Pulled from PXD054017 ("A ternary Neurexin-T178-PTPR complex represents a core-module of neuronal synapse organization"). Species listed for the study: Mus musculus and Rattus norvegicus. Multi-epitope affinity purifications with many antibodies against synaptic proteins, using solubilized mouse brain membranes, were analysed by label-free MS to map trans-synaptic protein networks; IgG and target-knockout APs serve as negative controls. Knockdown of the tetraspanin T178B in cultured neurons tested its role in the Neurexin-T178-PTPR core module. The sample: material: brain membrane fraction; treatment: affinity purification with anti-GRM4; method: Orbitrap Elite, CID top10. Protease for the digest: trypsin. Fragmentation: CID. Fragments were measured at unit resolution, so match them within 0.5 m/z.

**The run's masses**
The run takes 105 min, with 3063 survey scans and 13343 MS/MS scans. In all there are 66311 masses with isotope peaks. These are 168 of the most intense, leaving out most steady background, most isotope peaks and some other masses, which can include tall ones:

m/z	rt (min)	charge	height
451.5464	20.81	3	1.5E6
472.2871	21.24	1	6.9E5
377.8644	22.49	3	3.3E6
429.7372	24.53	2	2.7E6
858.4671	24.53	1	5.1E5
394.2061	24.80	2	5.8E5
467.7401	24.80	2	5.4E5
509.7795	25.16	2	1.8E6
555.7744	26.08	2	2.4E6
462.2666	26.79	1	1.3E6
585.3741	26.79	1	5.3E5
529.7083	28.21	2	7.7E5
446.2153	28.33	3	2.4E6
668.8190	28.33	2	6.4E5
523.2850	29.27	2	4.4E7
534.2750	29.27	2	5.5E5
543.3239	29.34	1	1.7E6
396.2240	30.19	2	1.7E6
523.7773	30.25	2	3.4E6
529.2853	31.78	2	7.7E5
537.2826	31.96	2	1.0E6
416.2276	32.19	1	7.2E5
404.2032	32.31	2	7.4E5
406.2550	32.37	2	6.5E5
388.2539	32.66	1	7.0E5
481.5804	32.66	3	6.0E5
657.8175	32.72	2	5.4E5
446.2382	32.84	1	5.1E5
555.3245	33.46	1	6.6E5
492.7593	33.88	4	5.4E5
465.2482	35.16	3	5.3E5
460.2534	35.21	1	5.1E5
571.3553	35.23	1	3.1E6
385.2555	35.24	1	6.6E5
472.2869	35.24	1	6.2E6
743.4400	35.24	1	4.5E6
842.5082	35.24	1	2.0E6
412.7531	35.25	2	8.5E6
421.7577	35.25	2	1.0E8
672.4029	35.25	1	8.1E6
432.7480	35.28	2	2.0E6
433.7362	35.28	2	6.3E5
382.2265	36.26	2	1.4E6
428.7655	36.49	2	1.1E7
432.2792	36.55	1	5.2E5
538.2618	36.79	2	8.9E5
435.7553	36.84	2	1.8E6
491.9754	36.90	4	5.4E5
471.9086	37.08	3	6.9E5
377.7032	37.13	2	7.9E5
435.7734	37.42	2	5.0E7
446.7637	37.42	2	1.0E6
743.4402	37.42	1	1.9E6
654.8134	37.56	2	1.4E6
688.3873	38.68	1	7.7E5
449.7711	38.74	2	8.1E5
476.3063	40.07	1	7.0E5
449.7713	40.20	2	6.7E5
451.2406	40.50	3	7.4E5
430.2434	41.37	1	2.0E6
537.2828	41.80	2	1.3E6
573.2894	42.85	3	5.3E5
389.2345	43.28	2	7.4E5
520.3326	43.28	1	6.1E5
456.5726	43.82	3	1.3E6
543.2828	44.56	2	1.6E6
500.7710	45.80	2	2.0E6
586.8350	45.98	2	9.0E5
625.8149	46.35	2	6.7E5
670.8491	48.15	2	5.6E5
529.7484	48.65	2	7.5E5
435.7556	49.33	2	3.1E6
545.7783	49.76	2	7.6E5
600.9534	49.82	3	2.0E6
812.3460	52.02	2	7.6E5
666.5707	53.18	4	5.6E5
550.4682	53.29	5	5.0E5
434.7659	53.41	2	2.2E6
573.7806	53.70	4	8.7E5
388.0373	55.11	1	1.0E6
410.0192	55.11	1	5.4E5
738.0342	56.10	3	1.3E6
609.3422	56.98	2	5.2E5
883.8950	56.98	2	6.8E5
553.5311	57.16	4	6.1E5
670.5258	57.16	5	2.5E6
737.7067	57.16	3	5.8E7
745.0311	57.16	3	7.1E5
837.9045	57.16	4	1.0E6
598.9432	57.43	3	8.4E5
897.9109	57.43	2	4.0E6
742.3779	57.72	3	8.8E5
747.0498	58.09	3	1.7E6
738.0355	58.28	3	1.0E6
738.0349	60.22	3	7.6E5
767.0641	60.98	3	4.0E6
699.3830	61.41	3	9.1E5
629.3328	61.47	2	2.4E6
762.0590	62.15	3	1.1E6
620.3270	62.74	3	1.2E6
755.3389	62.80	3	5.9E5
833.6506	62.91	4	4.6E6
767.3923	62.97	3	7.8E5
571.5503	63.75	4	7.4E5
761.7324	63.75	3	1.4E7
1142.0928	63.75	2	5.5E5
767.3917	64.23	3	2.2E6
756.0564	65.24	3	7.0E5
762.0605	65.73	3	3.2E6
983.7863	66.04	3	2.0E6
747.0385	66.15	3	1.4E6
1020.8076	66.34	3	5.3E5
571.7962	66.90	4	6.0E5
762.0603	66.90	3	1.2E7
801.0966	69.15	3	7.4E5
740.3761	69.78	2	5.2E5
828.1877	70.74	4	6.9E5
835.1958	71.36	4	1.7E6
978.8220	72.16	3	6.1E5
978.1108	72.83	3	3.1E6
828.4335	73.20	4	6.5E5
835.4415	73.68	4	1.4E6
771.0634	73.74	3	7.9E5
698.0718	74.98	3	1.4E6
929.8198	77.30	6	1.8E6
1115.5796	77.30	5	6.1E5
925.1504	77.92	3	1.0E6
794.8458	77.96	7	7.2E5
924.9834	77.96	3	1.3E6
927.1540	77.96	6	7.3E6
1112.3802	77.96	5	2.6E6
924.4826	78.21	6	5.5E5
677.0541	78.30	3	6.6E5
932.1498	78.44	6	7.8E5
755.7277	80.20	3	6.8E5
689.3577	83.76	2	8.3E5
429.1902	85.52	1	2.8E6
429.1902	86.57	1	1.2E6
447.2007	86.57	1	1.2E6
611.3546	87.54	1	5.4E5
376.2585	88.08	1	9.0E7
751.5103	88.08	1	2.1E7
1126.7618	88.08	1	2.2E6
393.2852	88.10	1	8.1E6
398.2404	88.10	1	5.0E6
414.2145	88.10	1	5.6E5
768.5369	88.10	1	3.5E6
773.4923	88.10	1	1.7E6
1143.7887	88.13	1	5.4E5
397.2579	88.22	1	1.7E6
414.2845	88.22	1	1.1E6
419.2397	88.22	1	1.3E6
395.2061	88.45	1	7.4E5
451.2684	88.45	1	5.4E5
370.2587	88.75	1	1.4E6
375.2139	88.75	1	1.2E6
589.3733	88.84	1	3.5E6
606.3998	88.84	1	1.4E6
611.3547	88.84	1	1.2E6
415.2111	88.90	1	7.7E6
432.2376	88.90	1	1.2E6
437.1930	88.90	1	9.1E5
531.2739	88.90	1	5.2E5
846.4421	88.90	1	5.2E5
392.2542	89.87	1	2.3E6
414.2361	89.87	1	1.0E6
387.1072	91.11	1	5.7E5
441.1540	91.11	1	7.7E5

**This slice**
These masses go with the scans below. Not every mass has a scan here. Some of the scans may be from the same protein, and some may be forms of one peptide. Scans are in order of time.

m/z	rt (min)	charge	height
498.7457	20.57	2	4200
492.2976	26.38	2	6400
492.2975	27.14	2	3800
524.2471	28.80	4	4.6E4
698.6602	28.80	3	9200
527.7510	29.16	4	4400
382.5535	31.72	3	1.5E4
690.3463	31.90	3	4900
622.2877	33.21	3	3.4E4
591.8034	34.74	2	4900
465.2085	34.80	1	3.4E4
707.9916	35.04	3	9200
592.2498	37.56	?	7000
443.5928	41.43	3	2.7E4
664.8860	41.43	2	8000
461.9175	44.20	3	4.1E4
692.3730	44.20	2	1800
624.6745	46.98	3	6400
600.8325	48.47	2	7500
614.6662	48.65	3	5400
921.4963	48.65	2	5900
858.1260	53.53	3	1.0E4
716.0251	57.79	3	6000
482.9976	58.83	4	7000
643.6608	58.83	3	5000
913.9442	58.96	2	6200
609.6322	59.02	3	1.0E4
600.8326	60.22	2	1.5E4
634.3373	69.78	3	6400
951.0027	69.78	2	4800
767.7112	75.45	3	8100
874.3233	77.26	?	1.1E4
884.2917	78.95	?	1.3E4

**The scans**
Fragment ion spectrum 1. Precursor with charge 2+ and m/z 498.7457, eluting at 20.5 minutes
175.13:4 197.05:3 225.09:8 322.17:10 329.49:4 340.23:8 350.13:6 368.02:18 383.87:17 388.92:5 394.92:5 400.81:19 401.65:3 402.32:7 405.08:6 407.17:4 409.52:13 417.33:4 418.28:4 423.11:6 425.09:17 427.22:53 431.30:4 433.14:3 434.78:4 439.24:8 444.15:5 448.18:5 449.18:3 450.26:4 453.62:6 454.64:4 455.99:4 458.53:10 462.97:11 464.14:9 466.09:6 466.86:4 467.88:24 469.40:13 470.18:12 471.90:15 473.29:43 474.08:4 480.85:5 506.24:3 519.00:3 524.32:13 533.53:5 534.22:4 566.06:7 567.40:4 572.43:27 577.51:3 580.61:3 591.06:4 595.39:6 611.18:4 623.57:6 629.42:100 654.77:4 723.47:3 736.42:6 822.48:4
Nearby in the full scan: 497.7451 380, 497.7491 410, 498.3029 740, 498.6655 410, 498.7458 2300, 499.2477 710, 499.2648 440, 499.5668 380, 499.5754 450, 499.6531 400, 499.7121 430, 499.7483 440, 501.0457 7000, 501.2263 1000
Match: (fo)-DSHGVAQVR
Estimated confidence: good
Peak labels: {"y6": 629.42, "y8++": 427.22, "y4": 473.29, "y5": 572.43, "b3": 368.02, "y7++": 383.87, "b4": 425.09, "b5": 524.32, "a3": 340.23, "y3": 402.32, "b3-H2O": 350.13, "b6": 595.39, "b8": 822.48, "y1": 175.13, "b4-H2O": 407.17, "b7": 723.47, "b5-H2O": 506.24}

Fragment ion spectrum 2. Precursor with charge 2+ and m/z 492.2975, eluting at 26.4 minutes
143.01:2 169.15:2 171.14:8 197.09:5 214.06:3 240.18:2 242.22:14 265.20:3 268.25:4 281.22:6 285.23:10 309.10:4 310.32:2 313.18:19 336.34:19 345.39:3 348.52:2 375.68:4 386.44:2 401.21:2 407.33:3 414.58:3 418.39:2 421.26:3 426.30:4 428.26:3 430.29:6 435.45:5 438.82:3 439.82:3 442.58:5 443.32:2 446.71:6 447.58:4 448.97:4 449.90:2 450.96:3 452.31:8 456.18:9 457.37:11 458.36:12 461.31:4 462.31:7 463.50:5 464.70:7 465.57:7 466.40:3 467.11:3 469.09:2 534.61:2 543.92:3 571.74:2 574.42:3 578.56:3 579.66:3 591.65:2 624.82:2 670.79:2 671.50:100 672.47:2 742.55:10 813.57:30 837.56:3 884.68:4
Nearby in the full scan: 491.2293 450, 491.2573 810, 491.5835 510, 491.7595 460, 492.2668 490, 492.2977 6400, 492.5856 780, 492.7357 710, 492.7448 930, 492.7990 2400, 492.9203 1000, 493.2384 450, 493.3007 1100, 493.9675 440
Match: VAAAPGTLK(fo)K
Estimated confidence: tentative
Not ruled out: VAAAPGT(fo)LKK (tentative)
The site of the modification is ambiguous.
Peak labels (best match): {"y6": 671.50, "y8": 813.57, "y6++": 336.34, "b4": 313.18, "b3": 242.22, "y7": 742.55, "a4 or y2-H2O": 285.23, "b2": 171.14, "y9": 884.68, "y5": 574.42, "b9": 837.56, "y6 M+1": 672.47}

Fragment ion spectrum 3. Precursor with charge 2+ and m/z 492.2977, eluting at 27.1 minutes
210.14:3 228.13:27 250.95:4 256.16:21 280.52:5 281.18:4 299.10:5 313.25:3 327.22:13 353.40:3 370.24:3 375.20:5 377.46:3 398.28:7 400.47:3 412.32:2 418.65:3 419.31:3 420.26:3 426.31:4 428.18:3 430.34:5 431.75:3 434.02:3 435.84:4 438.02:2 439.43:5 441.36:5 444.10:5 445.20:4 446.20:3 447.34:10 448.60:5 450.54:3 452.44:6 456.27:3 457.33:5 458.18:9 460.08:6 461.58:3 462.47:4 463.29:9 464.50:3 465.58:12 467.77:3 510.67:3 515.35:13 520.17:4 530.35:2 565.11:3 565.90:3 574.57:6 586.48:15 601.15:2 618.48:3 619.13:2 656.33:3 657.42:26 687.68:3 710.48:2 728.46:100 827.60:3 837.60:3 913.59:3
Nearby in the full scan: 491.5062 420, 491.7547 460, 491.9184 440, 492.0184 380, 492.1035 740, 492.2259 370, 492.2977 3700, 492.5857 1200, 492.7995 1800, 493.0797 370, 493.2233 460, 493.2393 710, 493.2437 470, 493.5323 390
Match: K(fo)VAAAPGTLK
Estimated confidence: good
Peak labels: {"y8": 728.46, "a2": 228.13, "y7": 657.42, "b2": 256.16, "y6": 586.48, "y5": 515.35, "b3": 327.22, "b4": 398.28, "a4": 370.24, "y9": 827.60, "b9": 837.60, "y8-H2O": 710.48}

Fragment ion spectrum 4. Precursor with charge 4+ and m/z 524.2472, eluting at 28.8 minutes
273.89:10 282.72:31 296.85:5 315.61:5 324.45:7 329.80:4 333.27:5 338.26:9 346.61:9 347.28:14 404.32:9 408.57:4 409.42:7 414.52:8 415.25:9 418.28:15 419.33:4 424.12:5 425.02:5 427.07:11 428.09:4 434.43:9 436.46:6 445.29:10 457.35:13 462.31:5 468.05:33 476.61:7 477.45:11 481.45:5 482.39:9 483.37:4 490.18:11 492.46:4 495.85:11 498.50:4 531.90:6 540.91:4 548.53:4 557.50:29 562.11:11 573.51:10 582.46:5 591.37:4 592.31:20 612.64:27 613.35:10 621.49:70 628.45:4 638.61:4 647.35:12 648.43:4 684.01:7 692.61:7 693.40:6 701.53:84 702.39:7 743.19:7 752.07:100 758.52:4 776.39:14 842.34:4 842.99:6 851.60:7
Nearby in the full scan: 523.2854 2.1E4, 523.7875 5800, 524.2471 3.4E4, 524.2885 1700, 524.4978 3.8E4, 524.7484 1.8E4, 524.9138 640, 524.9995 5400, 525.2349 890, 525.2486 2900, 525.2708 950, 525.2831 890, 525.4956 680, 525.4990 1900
Match: SRNSFTC(cam)QVTHEGNTVEK
Estimated confidence: firm
Peak labels: {"y13++": 752.07, "y12++": 701.53, "y11++": 621.49, "y12+++": 468.05, "y10++": 557.50, "b5": 592.31, "b6++": 347.28, "y7": 776.39, "y8++": 457.35, "y6": 647.35, "b4-H2O or b7++": 427.07, "b4": 445.29, "b10++": 591.37, "y6 M+1": 648.43}

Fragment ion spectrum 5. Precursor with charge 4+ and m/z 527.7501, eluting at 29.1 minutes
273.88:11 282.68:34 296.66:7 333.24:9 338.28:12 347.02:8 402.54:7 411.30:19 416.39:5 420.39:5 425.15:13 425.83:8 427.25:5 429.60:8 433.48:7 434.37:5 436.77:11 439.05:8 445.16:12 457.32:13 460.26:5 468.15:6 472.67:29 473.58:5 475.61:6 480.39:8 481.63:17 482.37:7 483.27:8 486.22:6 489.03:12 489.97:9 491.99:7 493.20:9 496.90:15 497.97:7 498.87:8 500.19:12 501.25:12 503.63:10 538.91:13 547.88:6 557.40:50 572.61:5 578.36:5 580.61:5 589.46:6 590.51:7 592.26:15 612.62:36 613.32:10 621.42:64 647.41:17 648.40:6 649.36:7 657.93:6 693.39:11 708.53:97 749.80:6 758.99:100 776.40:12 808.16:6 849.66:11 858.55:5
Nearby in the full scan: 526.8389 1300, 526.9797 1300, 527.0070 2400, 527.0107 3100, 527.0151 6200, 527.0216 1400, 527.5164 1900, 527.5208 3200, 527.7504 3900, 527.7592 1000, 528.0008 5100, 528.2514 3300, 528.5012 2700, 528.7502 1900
Against scan 4, this peptide measures about 14.01 Da heavier. Recurring here: that scan's b5, y6, y7, y8++, y10++ and y11++. Shifted by that mass, divided by the ion's charge: that scan's y12++ to 708.53, y13++ to 758.99.
Match: SRNSFTC(pam)QVTHEGNTVEK
Estimated confidence: good
Peak labels: {"y13++": 758.99, "y12++": 708.53, "y11++": 621.42, "y10++": 557.40, "y6": 647.41, "b5": 592.26, "y8++": 457.32, "b4 or b11+++": 445.16, "y7": 776.40, "b6": 693.39, "b5++": 296.66, "y6 M+1": 648.40, "b9++": 547.88, "b4-H2O": 427.25}

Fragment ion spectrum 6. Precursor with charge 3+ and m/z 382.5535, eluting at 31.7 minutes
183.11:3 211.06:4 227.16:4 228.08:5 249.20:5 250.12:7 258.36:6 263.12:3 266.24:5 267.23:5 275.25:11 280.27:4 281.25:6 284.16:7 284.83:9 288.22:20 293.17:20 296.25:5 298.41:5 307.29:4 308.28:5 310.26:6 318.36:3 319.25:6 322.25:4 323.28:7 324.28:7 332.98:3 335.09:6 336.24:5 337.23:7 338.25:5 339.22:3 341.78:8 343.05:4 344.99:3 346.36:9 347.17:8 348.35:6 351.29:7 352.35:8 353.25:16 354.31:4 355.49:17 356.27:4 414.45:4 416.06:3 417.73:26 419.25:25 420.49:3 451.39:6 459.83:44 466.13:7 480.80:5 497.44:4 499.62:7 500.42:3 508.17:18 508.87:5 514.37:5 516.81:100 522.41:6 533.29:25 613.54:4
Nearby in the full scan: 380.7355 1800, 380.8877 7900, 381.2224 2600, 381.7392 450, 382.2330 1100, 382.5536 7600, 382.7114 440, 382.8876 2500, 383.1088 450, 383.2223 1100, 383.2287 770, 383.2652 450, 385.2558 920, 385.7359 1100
Match: LNKASVNMLR
Estimated confidence: firm
Peak labels: {"y9++": 516.81, "y8++": 459.83, "y4": 533.29, "y3": 419.25, "y2": 288.22, "b7-H2O++": 355.49, "b2": 228.08, "b5": 514.37}

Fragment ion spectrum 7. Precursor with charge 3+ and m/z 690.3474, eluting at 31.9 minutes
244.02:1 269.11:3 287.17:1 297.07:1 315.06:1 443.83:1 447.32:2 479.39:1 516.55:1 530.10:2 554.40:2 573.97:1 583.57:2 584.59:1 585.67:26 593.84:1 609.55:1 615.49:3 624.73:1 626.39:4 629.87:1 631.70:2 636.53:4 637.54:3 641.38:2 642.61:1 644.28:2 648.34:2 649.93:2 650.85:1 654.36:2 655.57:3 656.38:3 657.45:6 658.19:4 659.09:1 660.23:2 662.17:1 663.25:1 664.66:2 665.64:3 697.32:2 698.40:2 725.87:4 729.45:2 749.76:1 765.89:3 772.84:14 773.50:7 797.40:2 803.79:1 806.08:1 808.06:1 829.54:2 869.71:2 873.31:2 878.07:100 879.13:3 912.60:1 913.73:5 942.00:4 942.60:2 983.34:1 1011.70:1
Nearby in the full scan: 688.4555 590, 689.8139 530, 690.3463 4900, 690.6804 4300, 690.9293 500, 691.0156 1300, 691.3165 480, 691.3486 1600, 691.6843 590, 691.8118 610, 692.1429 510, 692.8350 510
Match: AN(deam)GAPISQGVDTANPTKQGNK
Estimated confidence: good
Peak labels: {"y17++": 878.07, "y17+++": 585.67, "y15++": 772.84, "y6-H2O": 657.45, "y18++": 913.73, "y19++": 942.00, "y13++": 665.64, "y14++": 729.45, "b9": 797.40}

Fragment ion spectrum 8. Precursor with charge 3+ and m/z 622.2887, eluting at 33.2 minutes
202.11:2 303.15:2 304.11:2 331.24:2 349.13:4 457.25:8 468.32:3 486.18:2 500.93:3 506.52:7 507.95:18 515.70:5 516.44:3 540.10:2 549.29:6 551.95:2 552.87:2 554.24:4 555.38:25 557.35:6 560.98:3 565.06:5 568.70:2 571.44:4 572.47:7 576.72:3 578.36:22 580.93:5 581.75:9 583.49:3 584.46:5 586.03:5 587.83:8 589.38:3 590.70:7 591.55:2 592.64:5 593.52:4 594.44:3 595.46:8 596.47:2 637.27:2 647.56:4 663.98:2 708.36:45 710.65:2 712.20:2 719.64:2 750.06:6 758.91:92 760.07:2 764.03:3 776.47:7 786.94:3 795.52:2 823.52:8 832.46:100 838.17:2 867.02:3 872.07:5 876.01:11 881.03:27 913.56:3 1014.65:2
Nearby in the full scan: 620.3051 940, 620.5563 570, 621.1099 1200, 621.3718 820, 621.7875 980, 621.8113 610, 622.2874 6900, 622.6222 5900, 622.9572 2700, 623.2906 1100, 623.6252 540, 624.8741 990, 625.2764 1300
Compared with scan 5, the neutral mass is about 243.13 Da lighter. The peaks in common include scan 5's y7, y8++, y10++, y12++ and y13++. Shifted by that mass: scan 5's b5 to 349.13 (b3 here).
Match: NSFTC(pam)QVTHEGNTVEK
Estimated confidence: fair
Peak labels: {"y14++": 832.46, "y13++": 758.91, "y12++": 708.36, "y14+++": 555.38, "y15-H2O+++": 578.36, "y9++": 507.95, "y15++": 876.01, "y14-H2O++ or a7": 823.52, "y8++": 457.25, "y7": 776.47, "y10++": 557.35, "b3": 349.13, "y8": 913.56, "y9": 1014.65}

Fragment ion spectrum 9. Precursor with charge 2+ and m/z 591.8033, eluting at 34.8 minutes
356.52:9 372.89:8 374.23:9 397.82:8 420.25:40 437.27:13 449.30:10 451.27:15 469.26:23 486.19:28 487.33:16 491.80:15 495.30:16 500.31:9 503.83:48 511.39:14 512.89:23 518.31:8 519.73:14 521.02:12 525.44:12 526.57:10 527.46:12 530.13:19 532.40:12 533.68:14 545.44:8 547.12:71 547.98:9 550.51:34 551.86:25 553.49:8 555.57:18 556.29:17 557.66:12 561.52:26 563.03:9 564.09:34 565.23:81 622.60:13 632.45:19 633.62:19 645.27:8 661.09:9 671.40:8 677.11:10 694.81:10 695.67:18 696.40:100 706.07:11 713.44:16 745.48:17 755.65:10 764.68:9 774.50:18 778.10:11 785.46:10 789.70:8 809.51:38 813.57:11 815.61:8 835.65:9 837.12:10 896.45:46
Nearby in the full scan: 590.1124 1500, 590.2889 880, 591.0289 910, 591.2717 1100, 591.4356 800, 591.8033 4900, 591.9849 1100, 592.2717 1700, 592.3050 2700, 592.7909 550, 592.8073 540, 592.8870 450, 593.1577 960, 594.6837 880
Match: ASQSLLYTDGK
Estimated confidence: firm
Peak labels: {"y6": 696.40, "y8": 896.45, "y4": 420.25, "y7": 809.51, "b5-H2O": 469.26, "b4": 374.23}

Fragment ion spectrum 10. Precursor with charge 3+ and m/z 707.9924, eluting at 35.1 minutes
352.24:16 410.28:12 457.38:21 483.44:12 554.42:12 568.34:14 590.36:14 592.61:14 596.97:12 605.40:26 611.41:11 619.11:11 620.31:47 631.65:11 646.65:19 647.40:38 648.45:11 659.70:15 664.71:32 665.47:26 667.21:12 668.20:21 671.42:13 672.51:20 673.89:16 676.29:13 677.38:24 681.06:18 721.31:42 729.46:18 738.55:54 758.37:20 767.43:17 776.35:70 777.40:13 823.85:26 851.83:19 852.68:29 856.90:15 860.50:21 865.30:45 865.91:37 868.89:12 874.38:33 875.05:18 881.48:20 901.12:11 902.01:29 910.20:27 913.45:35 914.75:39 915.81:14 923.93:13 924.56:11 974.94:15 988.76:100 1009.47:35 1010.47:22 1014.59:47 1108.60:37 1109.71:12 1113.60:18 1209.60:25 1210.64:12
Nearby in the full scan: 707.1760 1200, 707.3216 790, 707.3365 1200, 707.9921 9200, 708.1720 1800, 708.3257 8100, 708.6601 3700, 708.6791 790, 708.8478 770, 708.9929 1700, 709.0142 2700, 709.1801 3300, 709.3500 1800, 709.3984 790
Against scan 4, the neutral mass is about 28.00 Da heavier. Shared peaks include that scan's y6, y7 and y8++. Moved by the same mass, divided by the ion's charge: that scan's b5 to 620.31, b10++ to 605.40.
Match: (fo)-SRNSFTC(cam)QVTHEGNTVEK
Estimated confidence: fair
Not ruled out: S(fo)RNSFTC(cam)QVTHEGNTVEK (speculative)
The site of the modification is ambiguous.
Peak labels (best match): {"b17++": 988.76, "y7": 776.35, "b12++": 738.55, "b5": 620.31, "y9": 1014.59, "b6": 721.31, "y6": 647.40, "b9": 1108.60, "y8": 913.45, "b8": 1009.47, "b15++": 874.38, "b10++": 605.40, "b14++": 823.85, "b10": 1209.60, "b8 M+1": 1010.47, "y8++": 457.38, "b7": 881.48, "y10": 1113.60, "b12-H2O++": 729.46, "b11++": 673.89, "y5": 590.36, "y7 M+1": 777.40, "b16++": 923.93, "y15++": 868.89, "b10 M+1": 1210.64, "b9 M+1": 1109.71, "y6 M+1": 648.45}

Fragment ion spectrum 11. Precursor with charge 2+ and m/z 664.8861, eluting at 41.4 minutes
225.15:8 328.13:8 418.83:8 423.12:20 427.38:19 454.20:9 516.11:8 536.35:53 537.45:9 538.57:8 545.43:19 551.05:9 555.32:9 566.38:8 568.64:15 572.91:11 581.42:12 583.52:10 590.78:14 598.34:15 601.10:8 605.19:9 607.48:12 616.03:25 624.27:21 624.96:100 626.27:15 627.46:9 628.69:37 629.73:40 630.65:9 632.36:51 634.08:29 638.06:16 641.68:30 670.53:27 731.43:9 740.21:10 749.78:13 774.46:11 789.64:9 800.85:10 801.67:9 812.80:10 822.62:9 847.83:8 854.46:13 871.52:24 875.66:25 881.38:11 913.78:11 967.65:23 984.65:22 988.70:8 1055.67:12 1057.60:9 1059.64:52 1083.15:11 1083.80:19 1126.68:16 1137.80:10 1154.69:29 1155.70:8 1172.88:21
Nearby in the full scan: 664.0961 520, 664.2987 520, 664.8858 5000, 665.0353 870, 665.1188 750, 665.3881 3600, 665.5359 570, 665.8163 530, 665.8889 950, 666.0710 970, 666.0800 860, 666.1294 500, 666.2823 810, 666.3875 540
Match: RIALTDNSLVAR
Estimated confidence: firm
Peak labels: {"y10": 1059.64, "b11": 1154.69, "b6": 670.53, "y8": 875.66, "b8": 871.52, "b9-NH3": 967.65, "b9": 984.65, "y11": 1172.88, "b10": 1083.80, "y5": 545.43, "b8-NH3": 854.46, "a10": 1055.67, "y7": 774.46, "b11-NH3": 1137.80, "b5": 555.32, "y9": 988.70}

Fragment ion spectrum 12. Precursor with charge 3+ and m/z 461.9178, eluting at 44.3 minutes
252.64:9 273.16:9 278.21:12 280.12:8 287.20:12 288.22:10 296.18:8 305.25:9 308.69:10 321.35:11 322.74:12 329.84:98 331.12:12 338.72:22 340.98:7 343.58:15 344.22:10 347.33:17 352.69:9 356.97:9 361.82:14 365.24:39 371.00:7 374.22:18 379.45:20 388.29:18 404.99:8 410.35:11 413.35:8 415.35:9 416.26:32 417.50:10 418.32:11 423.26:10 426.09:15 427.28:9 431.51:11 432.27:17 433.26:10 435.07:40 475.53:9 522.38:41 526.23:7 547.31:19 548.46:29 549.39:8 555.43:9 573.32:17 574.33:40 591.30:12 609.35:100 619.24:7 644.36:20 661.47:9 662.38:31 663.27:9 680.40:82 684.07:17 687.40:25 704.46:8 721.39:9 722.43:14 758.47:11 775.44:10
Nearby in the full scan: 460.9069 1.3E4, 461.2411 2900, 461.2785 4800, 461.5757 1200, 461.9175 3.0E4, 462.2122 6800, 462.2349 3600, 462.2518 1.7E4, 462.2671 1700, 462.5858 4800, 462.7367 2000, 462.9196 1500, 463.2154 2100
Match: QGNKYIASSFLR
Estimated confidence: firm
Peak labels: {"y5": 609.35, "y6": 680.40, "y4": 522.38, "y3": 435.07, "b5-NH3": 574.33, "b7++ or y7-H2O++": 388.29, "b5-H2O": 573.32, "b7": 775.44, "b6++": 352.69, "b9++": 475.53, "b6": 704.46, "y6++": 340.98}

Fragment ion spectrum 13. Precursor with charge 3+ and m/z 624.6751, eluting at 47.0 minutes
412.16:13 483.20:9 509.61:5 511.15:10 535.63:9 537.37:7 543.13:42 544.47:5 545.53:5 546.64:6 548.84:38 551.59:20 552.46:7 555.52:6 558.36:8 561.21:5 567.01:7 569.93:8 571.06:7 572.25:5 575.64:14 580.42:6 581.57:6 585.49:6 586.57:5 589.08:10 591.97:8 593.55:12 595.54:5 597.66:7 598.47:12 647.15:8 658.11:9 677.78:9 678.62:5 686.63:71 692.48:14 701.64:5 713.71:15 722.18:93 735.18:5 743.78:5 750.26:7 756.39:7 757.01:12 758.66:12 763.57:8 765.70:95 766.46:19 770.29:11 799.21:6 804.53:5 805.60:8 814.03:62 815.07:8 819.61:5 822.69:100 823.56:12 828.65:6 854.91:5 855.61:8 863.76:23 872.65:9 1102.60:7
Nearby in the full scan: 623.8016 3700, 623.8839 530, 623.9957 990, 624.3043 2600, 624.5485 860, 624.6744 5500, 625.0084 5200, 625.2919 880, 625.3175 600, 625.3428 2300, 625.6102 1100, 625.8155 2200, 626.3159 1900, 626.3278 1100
Match: (fo)-TVNSALRPNQAIRFEK
Estimated confidence: tentative
Not ruled out: T(fo)VNSALRPNQAIRFEK (tentative)
The site of the modification is ambiguous.
Peak labels (best match): {"y14++": 822.69, "y13++": 765.70, "y12++": 722.18, "y11++": 686.63, "y14+++": 548.84, "b15++ or y15-NH3++": 863.76, "y5": 692.48, "b4-H2O": 412.16, "b7": 770.29, "b5-H2O": 483.20, "b12++": 647.15, "y6": 763.57, "y9": 1102.60, "b10++": 555.52}

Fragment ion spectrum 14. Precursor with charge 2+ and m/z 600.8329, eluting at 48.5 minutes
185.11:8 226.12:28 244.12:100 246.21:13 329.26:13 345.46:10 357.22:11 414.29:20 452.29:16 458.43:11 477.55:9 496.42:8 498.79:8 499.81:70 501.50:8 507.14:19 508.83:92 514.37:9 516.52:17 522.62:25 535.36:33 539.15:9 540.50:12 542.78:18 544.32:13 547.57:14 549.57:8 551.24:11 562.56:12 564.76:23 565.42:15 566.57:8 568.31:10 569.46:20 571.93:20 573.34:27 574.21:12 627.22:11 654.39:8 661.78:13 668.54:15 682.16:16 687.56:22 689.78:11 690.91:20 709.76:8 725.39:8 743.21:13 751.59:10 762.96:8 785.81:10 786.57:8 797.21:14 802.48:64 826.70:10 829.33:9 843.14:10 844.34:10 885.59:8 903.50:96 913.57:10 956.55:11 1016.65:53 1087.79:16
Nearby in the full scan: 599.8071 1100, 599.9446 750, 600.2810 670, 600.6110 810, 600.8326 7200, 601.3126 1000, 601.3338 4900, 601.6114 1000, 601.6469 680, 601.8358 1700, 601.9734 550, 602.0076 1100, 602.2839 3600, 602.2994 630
Match: IALTDNS(fo)LVAR
Estimated confidence: good
Peak labels: {"y8": 903.50, "y9++": 508.83, "y9-H2O++": 499.81, "y7": 802.48, "y9": 1016.65, "y10-H2O++": 535.36, "y5": 573.34, "y6": 687.56, "y8++": 452.29, "y10": 1087.79, "y2": 246.21, "y5 M+1": 574.21, "y4": 458.43, "y3": 345.46, "b5": 514.37, "b2": 185.11, "b5-H2O": 496.42, "b7-H2O": 725.39}

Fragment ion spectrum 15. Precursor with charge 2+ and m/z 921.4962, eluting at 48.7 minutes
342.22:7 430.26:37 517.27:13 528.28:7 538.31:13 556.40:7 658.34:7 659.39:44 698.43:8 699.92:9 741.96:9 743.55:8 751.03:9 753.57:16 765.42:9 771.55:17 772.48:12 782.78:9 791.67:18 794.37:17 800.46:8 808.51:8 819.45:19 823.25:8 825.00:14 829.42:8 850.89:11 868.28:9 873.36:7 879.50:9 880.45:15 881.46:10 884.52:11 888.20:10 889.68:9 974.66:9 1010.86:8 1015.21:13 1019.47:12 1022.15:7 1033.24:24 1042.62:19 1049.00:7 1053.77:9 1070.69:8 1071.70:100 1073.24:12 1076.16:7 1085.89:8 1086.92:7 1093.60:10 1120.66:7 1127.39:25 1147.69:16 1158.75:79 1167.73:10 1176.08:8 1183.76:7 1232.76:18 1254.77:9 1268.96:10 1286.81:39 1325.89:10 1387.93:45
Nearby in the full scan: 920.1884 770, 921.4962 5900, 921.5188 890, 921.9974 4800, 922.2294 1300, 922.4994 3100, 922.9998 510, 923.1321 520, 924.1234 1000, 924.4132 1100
Match: EIVLTQSPTTIAASPGEK
Estimated confidence: firm
Peak labels: {"y11": 1071.70, "y12": 1158.75, "y14": 1387.93, "y7": 659.39, "y13": 1286.81, "y4": 430.26, "b7": 771.55, "b7-H2O": 753.57, "b5-H2O": 538.31, "y5": 517.27, "b13": 1325.89, "y11-H2O or b10-NH3": 1053.77, "y10": 974.66, "b12": 1254.77, "y15++": 751.03, "y16++": 800.46, "b10": 1070.69, "a7": 743.55, "b11": 1183.76, "b5": 556.40, "b3": 342.22}

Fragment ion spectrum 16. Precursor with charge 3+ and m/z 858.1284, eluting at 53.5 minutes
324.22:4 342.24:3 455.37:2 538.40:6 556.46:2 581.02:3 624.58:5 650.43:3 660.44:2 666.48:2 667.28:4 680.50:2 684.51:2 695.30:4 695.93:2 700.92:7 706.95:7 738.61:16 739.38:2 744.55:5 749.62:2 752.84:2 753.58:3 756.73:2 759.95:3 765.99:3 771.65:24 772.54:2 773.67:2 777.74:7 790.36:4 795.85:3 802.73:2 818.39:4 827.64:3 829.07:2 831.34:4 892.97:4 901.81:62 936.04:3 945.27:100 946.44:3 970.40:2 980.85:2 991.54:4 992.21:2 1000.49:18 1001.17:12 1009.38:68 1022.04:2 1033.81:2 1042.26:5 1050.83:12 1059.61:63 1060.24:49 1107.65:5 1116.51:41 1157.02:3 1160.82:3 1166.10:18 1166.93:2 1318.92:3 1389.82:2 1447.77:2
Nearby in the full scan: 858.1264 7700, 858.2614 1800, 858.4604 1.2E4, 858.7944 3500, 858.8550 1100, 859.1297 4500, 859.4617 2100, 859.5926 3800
Against scan 15, the neutral mass is about 730.39 Da heavier. Recurring here: scan 15's b3. Shifted by that mass, divided by the ion's charge: scan 15's y7 to 1389.82 (y13 here), y15++ to 1116.51 (y21++ here), y16++ to 1166.10 (y22++ here).
Match: EIVLTQSPTTIAASPGEKVTITC(cam)R
Estimated confidence: firm
Peak labels: {"y18++": 945.27, "y19++": 1009.38, "y20++": 1059.61, "y17++": 901.81, "y21++": 1116.51, "b7 or y22-H2O+++": 771.65, "y19-NH3++ or y19-H2O++": 1000.49, "y22++": 1166.10, "y21-H2O+++": 738.61, "y20-H2O++": 1050.83, "b5-H2O": 538.40, "b3-H2O": 324.22, "y13++": 695.30, "y10++": 581.02, "y5": 650.43, "b3": 342.24, "y15++": 802.73, "b6": 684.51, "y13": 1389.82, "b4": 455.37}

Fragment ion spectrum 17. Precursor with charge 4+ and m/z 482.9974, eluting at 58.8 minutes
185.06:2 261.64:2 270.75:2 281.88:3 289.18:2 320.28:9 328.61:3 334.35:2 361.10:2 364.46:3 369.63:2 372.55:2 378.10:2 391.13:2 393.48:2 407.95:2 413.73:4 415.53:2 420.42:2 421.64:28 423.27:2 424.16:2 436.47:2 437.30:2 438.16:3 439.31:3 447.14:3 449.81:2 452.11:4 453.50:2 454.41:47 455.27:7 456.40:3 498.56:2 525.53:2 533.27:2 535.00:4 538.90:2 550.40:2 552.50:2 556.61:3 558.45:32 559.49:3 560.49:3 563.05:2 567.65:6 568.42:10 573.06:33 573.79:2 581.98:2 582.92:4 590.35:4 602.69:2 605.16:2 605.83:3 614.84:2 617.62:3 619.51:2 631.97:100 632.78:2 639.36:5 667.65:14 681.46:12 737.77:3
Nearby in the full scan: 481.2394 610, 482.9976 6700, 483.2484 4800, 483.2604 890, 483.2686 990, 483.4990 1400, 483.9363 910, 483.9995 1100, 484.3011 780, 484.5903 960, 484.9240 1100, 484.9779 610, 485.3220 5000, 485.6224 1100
Match: DPNKLVFC(cam)EVFKYNR
Estimated confidence: firm
Peak labels: {"y9++": 631.97, "y13+++": 573.06, "y8++": 558.45, "y9+++": 421.64, "b6": 667.65, "y10++": 681.46, "b5": 568.42, "b4-H2O": 437.30, "y2": 289.18}

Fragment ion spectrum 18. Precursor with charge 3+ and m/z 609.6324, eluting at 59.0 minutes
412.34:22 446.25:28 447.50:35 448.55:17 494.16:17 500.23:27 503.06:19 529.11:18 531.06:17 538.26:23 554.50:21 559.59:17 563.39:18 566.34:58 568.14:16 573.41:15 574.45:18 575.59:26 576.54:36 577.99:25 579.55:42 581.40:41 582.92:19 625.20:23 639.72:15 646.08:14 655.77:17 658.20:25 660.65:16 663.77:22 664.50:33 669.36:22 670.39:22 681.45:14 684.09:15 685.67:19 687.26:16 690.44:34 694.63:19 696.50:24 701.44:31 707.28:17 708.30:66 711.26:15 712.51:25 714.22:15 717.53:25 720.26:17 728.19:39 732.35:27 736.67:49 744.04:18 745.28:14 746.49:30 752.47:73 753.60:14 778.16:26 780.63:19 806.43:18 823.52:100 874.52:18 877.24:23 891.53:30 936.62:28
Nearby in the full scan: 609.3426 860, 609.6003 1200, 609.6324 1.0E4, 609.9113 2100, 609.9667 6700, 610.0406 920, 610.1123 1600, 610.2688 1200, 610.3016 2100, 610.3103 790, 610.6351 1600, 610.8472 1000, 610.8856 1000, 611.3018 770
Match: GSQNINNYLAWYQQK
Estimated confidence: good
Not ruled out: ASQNVYNNIAWYQQK (speculative)
More than one peptide fits the precursor and some of the fragments.
Peak labels (best match): {"y6": 823.52, "y5": 752.47, "y4": 566.34, "y10++": 664.50, "b8": 891.53, "y7": 936.62, "b8++": 446.25, "b5": 500.23, "y12++": 778.16, "b9++": 503.06, "y6-NH3": 806.43, "y5 M+1": 753.60}

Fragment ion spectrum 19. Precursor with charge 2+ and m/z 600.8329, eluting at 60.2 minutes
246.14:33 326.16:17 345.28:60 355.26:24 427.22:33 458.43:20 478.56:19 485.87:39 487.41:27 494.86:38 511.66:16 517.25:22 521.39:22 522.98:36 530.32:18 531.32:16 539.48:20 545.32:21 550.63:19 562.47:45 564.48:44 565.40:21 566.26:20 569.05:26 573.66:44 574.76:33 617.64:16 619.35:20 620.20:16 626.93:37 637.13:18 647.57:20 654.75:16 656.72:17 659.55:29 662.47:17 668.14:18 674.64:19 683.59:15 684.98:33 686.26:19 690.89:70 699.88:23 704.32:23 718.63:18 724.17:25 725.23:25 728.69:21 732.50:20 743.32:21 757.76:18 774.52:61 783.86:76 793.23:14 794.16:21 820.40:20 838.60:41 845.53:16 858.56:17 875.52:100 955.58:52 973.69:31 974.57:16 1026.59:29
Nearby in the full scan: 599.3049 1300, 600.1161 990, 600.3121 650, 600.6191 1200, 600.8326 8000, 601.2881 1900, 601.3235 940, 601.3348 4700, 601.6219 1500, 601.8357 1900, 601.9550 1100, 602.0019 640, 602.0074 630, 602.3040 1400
The same precursor as scan 14, but 12 min later. A modification may sit on another residue here, which would move the fragments between the two sites. The peaks in common include that scan's y2, y3 and y4.
Match: (fo)-IALTDNSLVAR
Estimated confidence: good
Peak labels: {"y8": 875.52, "y7": 774.52, "y3": 345.28, "b9": 955.58, "y9++": 494.86, "b4": 427.22, "y2": 246.14, "b10": 1026.59, "y6": 659.55, "y5": 545.32, "b7": 743.32, "y4": 458.43, "y10++": 530.32, "b3": 326.16}

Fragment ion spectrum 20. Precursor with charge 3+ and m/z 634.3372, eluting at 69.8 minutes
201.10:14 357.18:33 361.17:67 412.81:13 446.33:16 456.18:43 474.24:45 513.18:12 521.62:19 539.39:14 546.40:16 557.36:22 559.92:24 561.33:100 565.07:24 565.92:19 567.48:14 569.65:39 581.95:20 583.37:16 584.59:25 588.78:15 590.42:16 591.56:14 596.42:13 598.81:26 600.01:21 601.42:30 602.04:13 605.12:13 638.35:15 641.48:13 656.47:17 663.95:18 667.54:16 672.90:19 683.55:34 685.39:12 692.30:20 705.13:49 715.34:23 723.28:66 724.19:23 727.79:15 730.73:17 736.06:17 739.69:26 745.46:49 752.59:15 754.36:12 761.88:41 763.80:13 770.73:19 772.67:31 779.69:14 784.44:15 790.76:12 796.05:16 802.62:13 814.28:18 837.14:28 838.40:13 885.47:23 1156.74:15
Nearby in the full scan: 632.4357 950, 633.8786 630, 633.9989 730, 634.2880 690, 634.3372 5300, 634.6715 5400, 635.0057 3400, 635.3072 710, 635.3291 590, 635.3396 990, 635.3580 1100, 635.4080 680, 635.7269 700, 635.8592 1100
Match: DIQVTQSPSSLLASLGER
Estimated confidence: firm
Peak labels: {"y5": 561.33, "y3": 361.17, "y14++": 723.28, "y7": 745.46, "y4": 474.24, "b4": 456.18, "b15-H2O++": 761.88, "b3": 357.18, "y15++": 772.67, "y16++": 837.14, "b5": 557.36, "y13++": 672.90, "b11": 1156.74, "b5-H2O": 539.39, "a2": 201.10, "b6": 685.39, "b7-H2O": 754.36}

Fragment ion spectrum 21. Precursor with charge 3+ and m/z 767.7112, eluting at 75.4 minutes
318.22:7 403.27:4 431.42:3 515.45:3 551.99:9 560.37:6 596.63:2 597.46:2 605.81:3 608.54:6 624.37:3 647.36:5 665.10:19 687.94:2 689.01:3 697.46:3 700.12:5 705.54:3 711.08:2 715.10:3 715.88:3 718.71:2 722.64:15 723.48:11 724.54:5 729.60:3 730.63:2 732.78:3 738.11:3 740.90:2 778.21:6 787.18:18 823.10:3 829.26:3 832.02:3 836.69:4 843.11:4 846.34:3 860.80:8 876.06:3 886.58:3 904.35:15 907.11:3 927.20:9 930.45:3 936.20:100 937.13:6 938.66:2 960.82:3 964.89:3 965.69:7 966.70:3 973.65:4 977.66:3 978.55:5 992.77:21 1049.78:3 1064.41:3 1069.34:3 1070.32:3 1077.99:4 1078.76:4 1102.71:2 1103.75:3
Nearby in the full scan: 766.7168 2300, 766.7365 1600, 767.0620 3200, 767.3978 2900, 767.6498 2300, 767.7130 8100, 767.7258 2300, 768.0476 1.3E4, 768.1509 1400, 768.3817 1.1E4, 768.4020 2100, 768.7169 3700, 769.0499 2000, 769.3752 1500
Match: FGIIC(triox)M(ox)EDLIHEIYTVGKR
Estimated confidence: good
Peak labels: {"y15++": 936.20, "y16++": 992.77, "y11++": 665.10, "y13++": 787.18, "y12++": 722.64, "y6": 723.48, "y15-H2O++": 927.20, "y9++": 551.99, "y14++": 860.80, "y8": 965.69, "b3": 318.22, "y10++": 608.54, "y5": 560.37, "y6 M+1": 724.54, "b4": 431.42, "y8 M+1": 966.70, "y9": 1102.71}

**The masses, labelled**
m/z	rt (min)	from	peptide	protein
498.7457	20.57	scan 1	(fo)-DSHGVAQVR	Rps13
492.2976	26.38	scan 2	VAAAPGTLK(fo)K (site uncertain)	a variant or close relative of Rpl7
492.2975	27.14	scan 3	K(fo)VAAAPGTLK	a variant or close relative of Rpl7
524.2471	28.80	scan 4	SRNSFTC(cam)QVTHEGNTVEK	Ig lambda-2 chain C region (P20767)
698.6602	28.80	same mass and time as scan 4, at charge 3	SRNSFTC(cam)QVTHEGNTVEK	Ig lambda-2 chain C region (P20767)
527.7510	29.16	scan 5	SRNSFTC(pam)QVTHEGNTVEK	Ig lambda-2 chain C region (P20767)
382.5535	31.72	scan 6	LNKASVNMLR	Rpl7
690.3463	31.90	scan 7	AN(deam)GAPISQGVDTANPTKQGNK	Ig lambda-2 chain C region (P20767)
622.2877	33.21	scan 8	NSFTC(pam)QVTHEGNTVEK (uncertain)	Ig lambda-2 chain C region (P20767), if the peptide is right
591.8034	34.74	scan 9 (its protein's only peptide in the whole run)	ASQSLLYTDGK	Ig-like domain-containing protein (A0A8I6G8P8) (rests on one peptide)
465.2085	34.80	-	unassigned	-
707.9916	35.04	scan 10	(fo)-SRNSFTC(cam)QVTHEGNTVEK (site uncertain)	Ig lambda-2 chain C region (P20767)
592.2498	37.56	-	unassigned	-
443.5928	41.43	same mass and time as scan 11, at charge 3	RIALTDNSLVAR	Rpl7
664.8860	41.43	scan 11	RIALTDNSLVAR	Rpl7
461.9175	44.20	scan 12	QGNKYIASSFLR	Ig lambda-2 chain C region (P20767)
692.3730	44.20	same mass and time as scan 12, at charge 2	QGNKYIASSFLR	Ig lambda-2 chain C region (P20767)
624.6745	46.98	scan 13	(fo)-TVNSALRPNQAIRFEK (site uncertain)	C1qb
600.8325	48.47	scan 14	IALTDNS(fo)LVAR	Rpl7
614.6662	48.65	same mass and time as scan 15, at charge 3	EIVLTQSPTTIAASPGEK	Ig-like domain-containing protein (A0ABK0LTR0)
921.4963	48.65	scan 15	EIVLTQSPTTIAASPGEK	Ig-like domain-containing protein (A0ABK0LTR0)
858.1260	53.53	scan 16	EIVLTQSPTTIAASPGEKVTITC(cam)R	Ig-like domain-containing protein (A0ABK0LTR0)
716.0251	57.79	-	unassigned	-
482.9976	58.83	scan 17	DPNKLVFC(cam)EVFKYNR	Glul
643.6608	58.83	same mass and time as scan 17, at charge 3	DPNKLVFC(cam)EVFKYNR	Glul
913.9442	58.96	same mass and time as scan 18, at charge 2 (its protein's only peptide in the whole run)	GSQNINNYLAWYQQK	Ig-like domain-containing protein (A0A8I5ZN60) (rests on one peptide)
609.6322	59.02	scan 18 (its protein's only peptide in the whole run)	GSQNINNYLAWYQQK	Ig-like domain-containing protein (A0A8I5ZN60) (rests on one peptide)
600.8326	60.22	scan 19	(fo)-IALTDNSLVAR	Rpl7
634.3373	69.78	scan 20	DIQVTQSPSSLLASLGER	RCG47026 (A6KUH2)
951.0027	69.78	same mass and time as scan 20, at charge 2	DIQVTQSPSSLLASLGER	RCG47026 (A6KUH2)
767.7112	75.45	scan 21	FGIIC(triox)M(ox)EDLIHEIYTVGKR	Rpl7
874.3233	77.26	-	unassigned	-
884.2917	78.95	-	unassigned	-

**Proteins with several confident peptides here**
- Scans 2, 3, 6, 11, 14, 19 and 21: 6 peptides of Large ribosomal subunit protein uL30 (Rpl7, P05426, Rattus norvegicus) or of its close relatives.
- Scans 4, 5, 7, 10 and 12: 3 peptides of Ig lambda-2 chain C region (P20767, Rattus norvegicus). These scans cover residues 43-71 and 79-96 of its 104 residues. Scan 8 may belong here too.
- Scans 15 and 16: 2 peptides of Ig-like domain-containing protein (A0ABK0LTR0, Rattus norvegicus). These scans cover residues 1-24 of its 97 residues.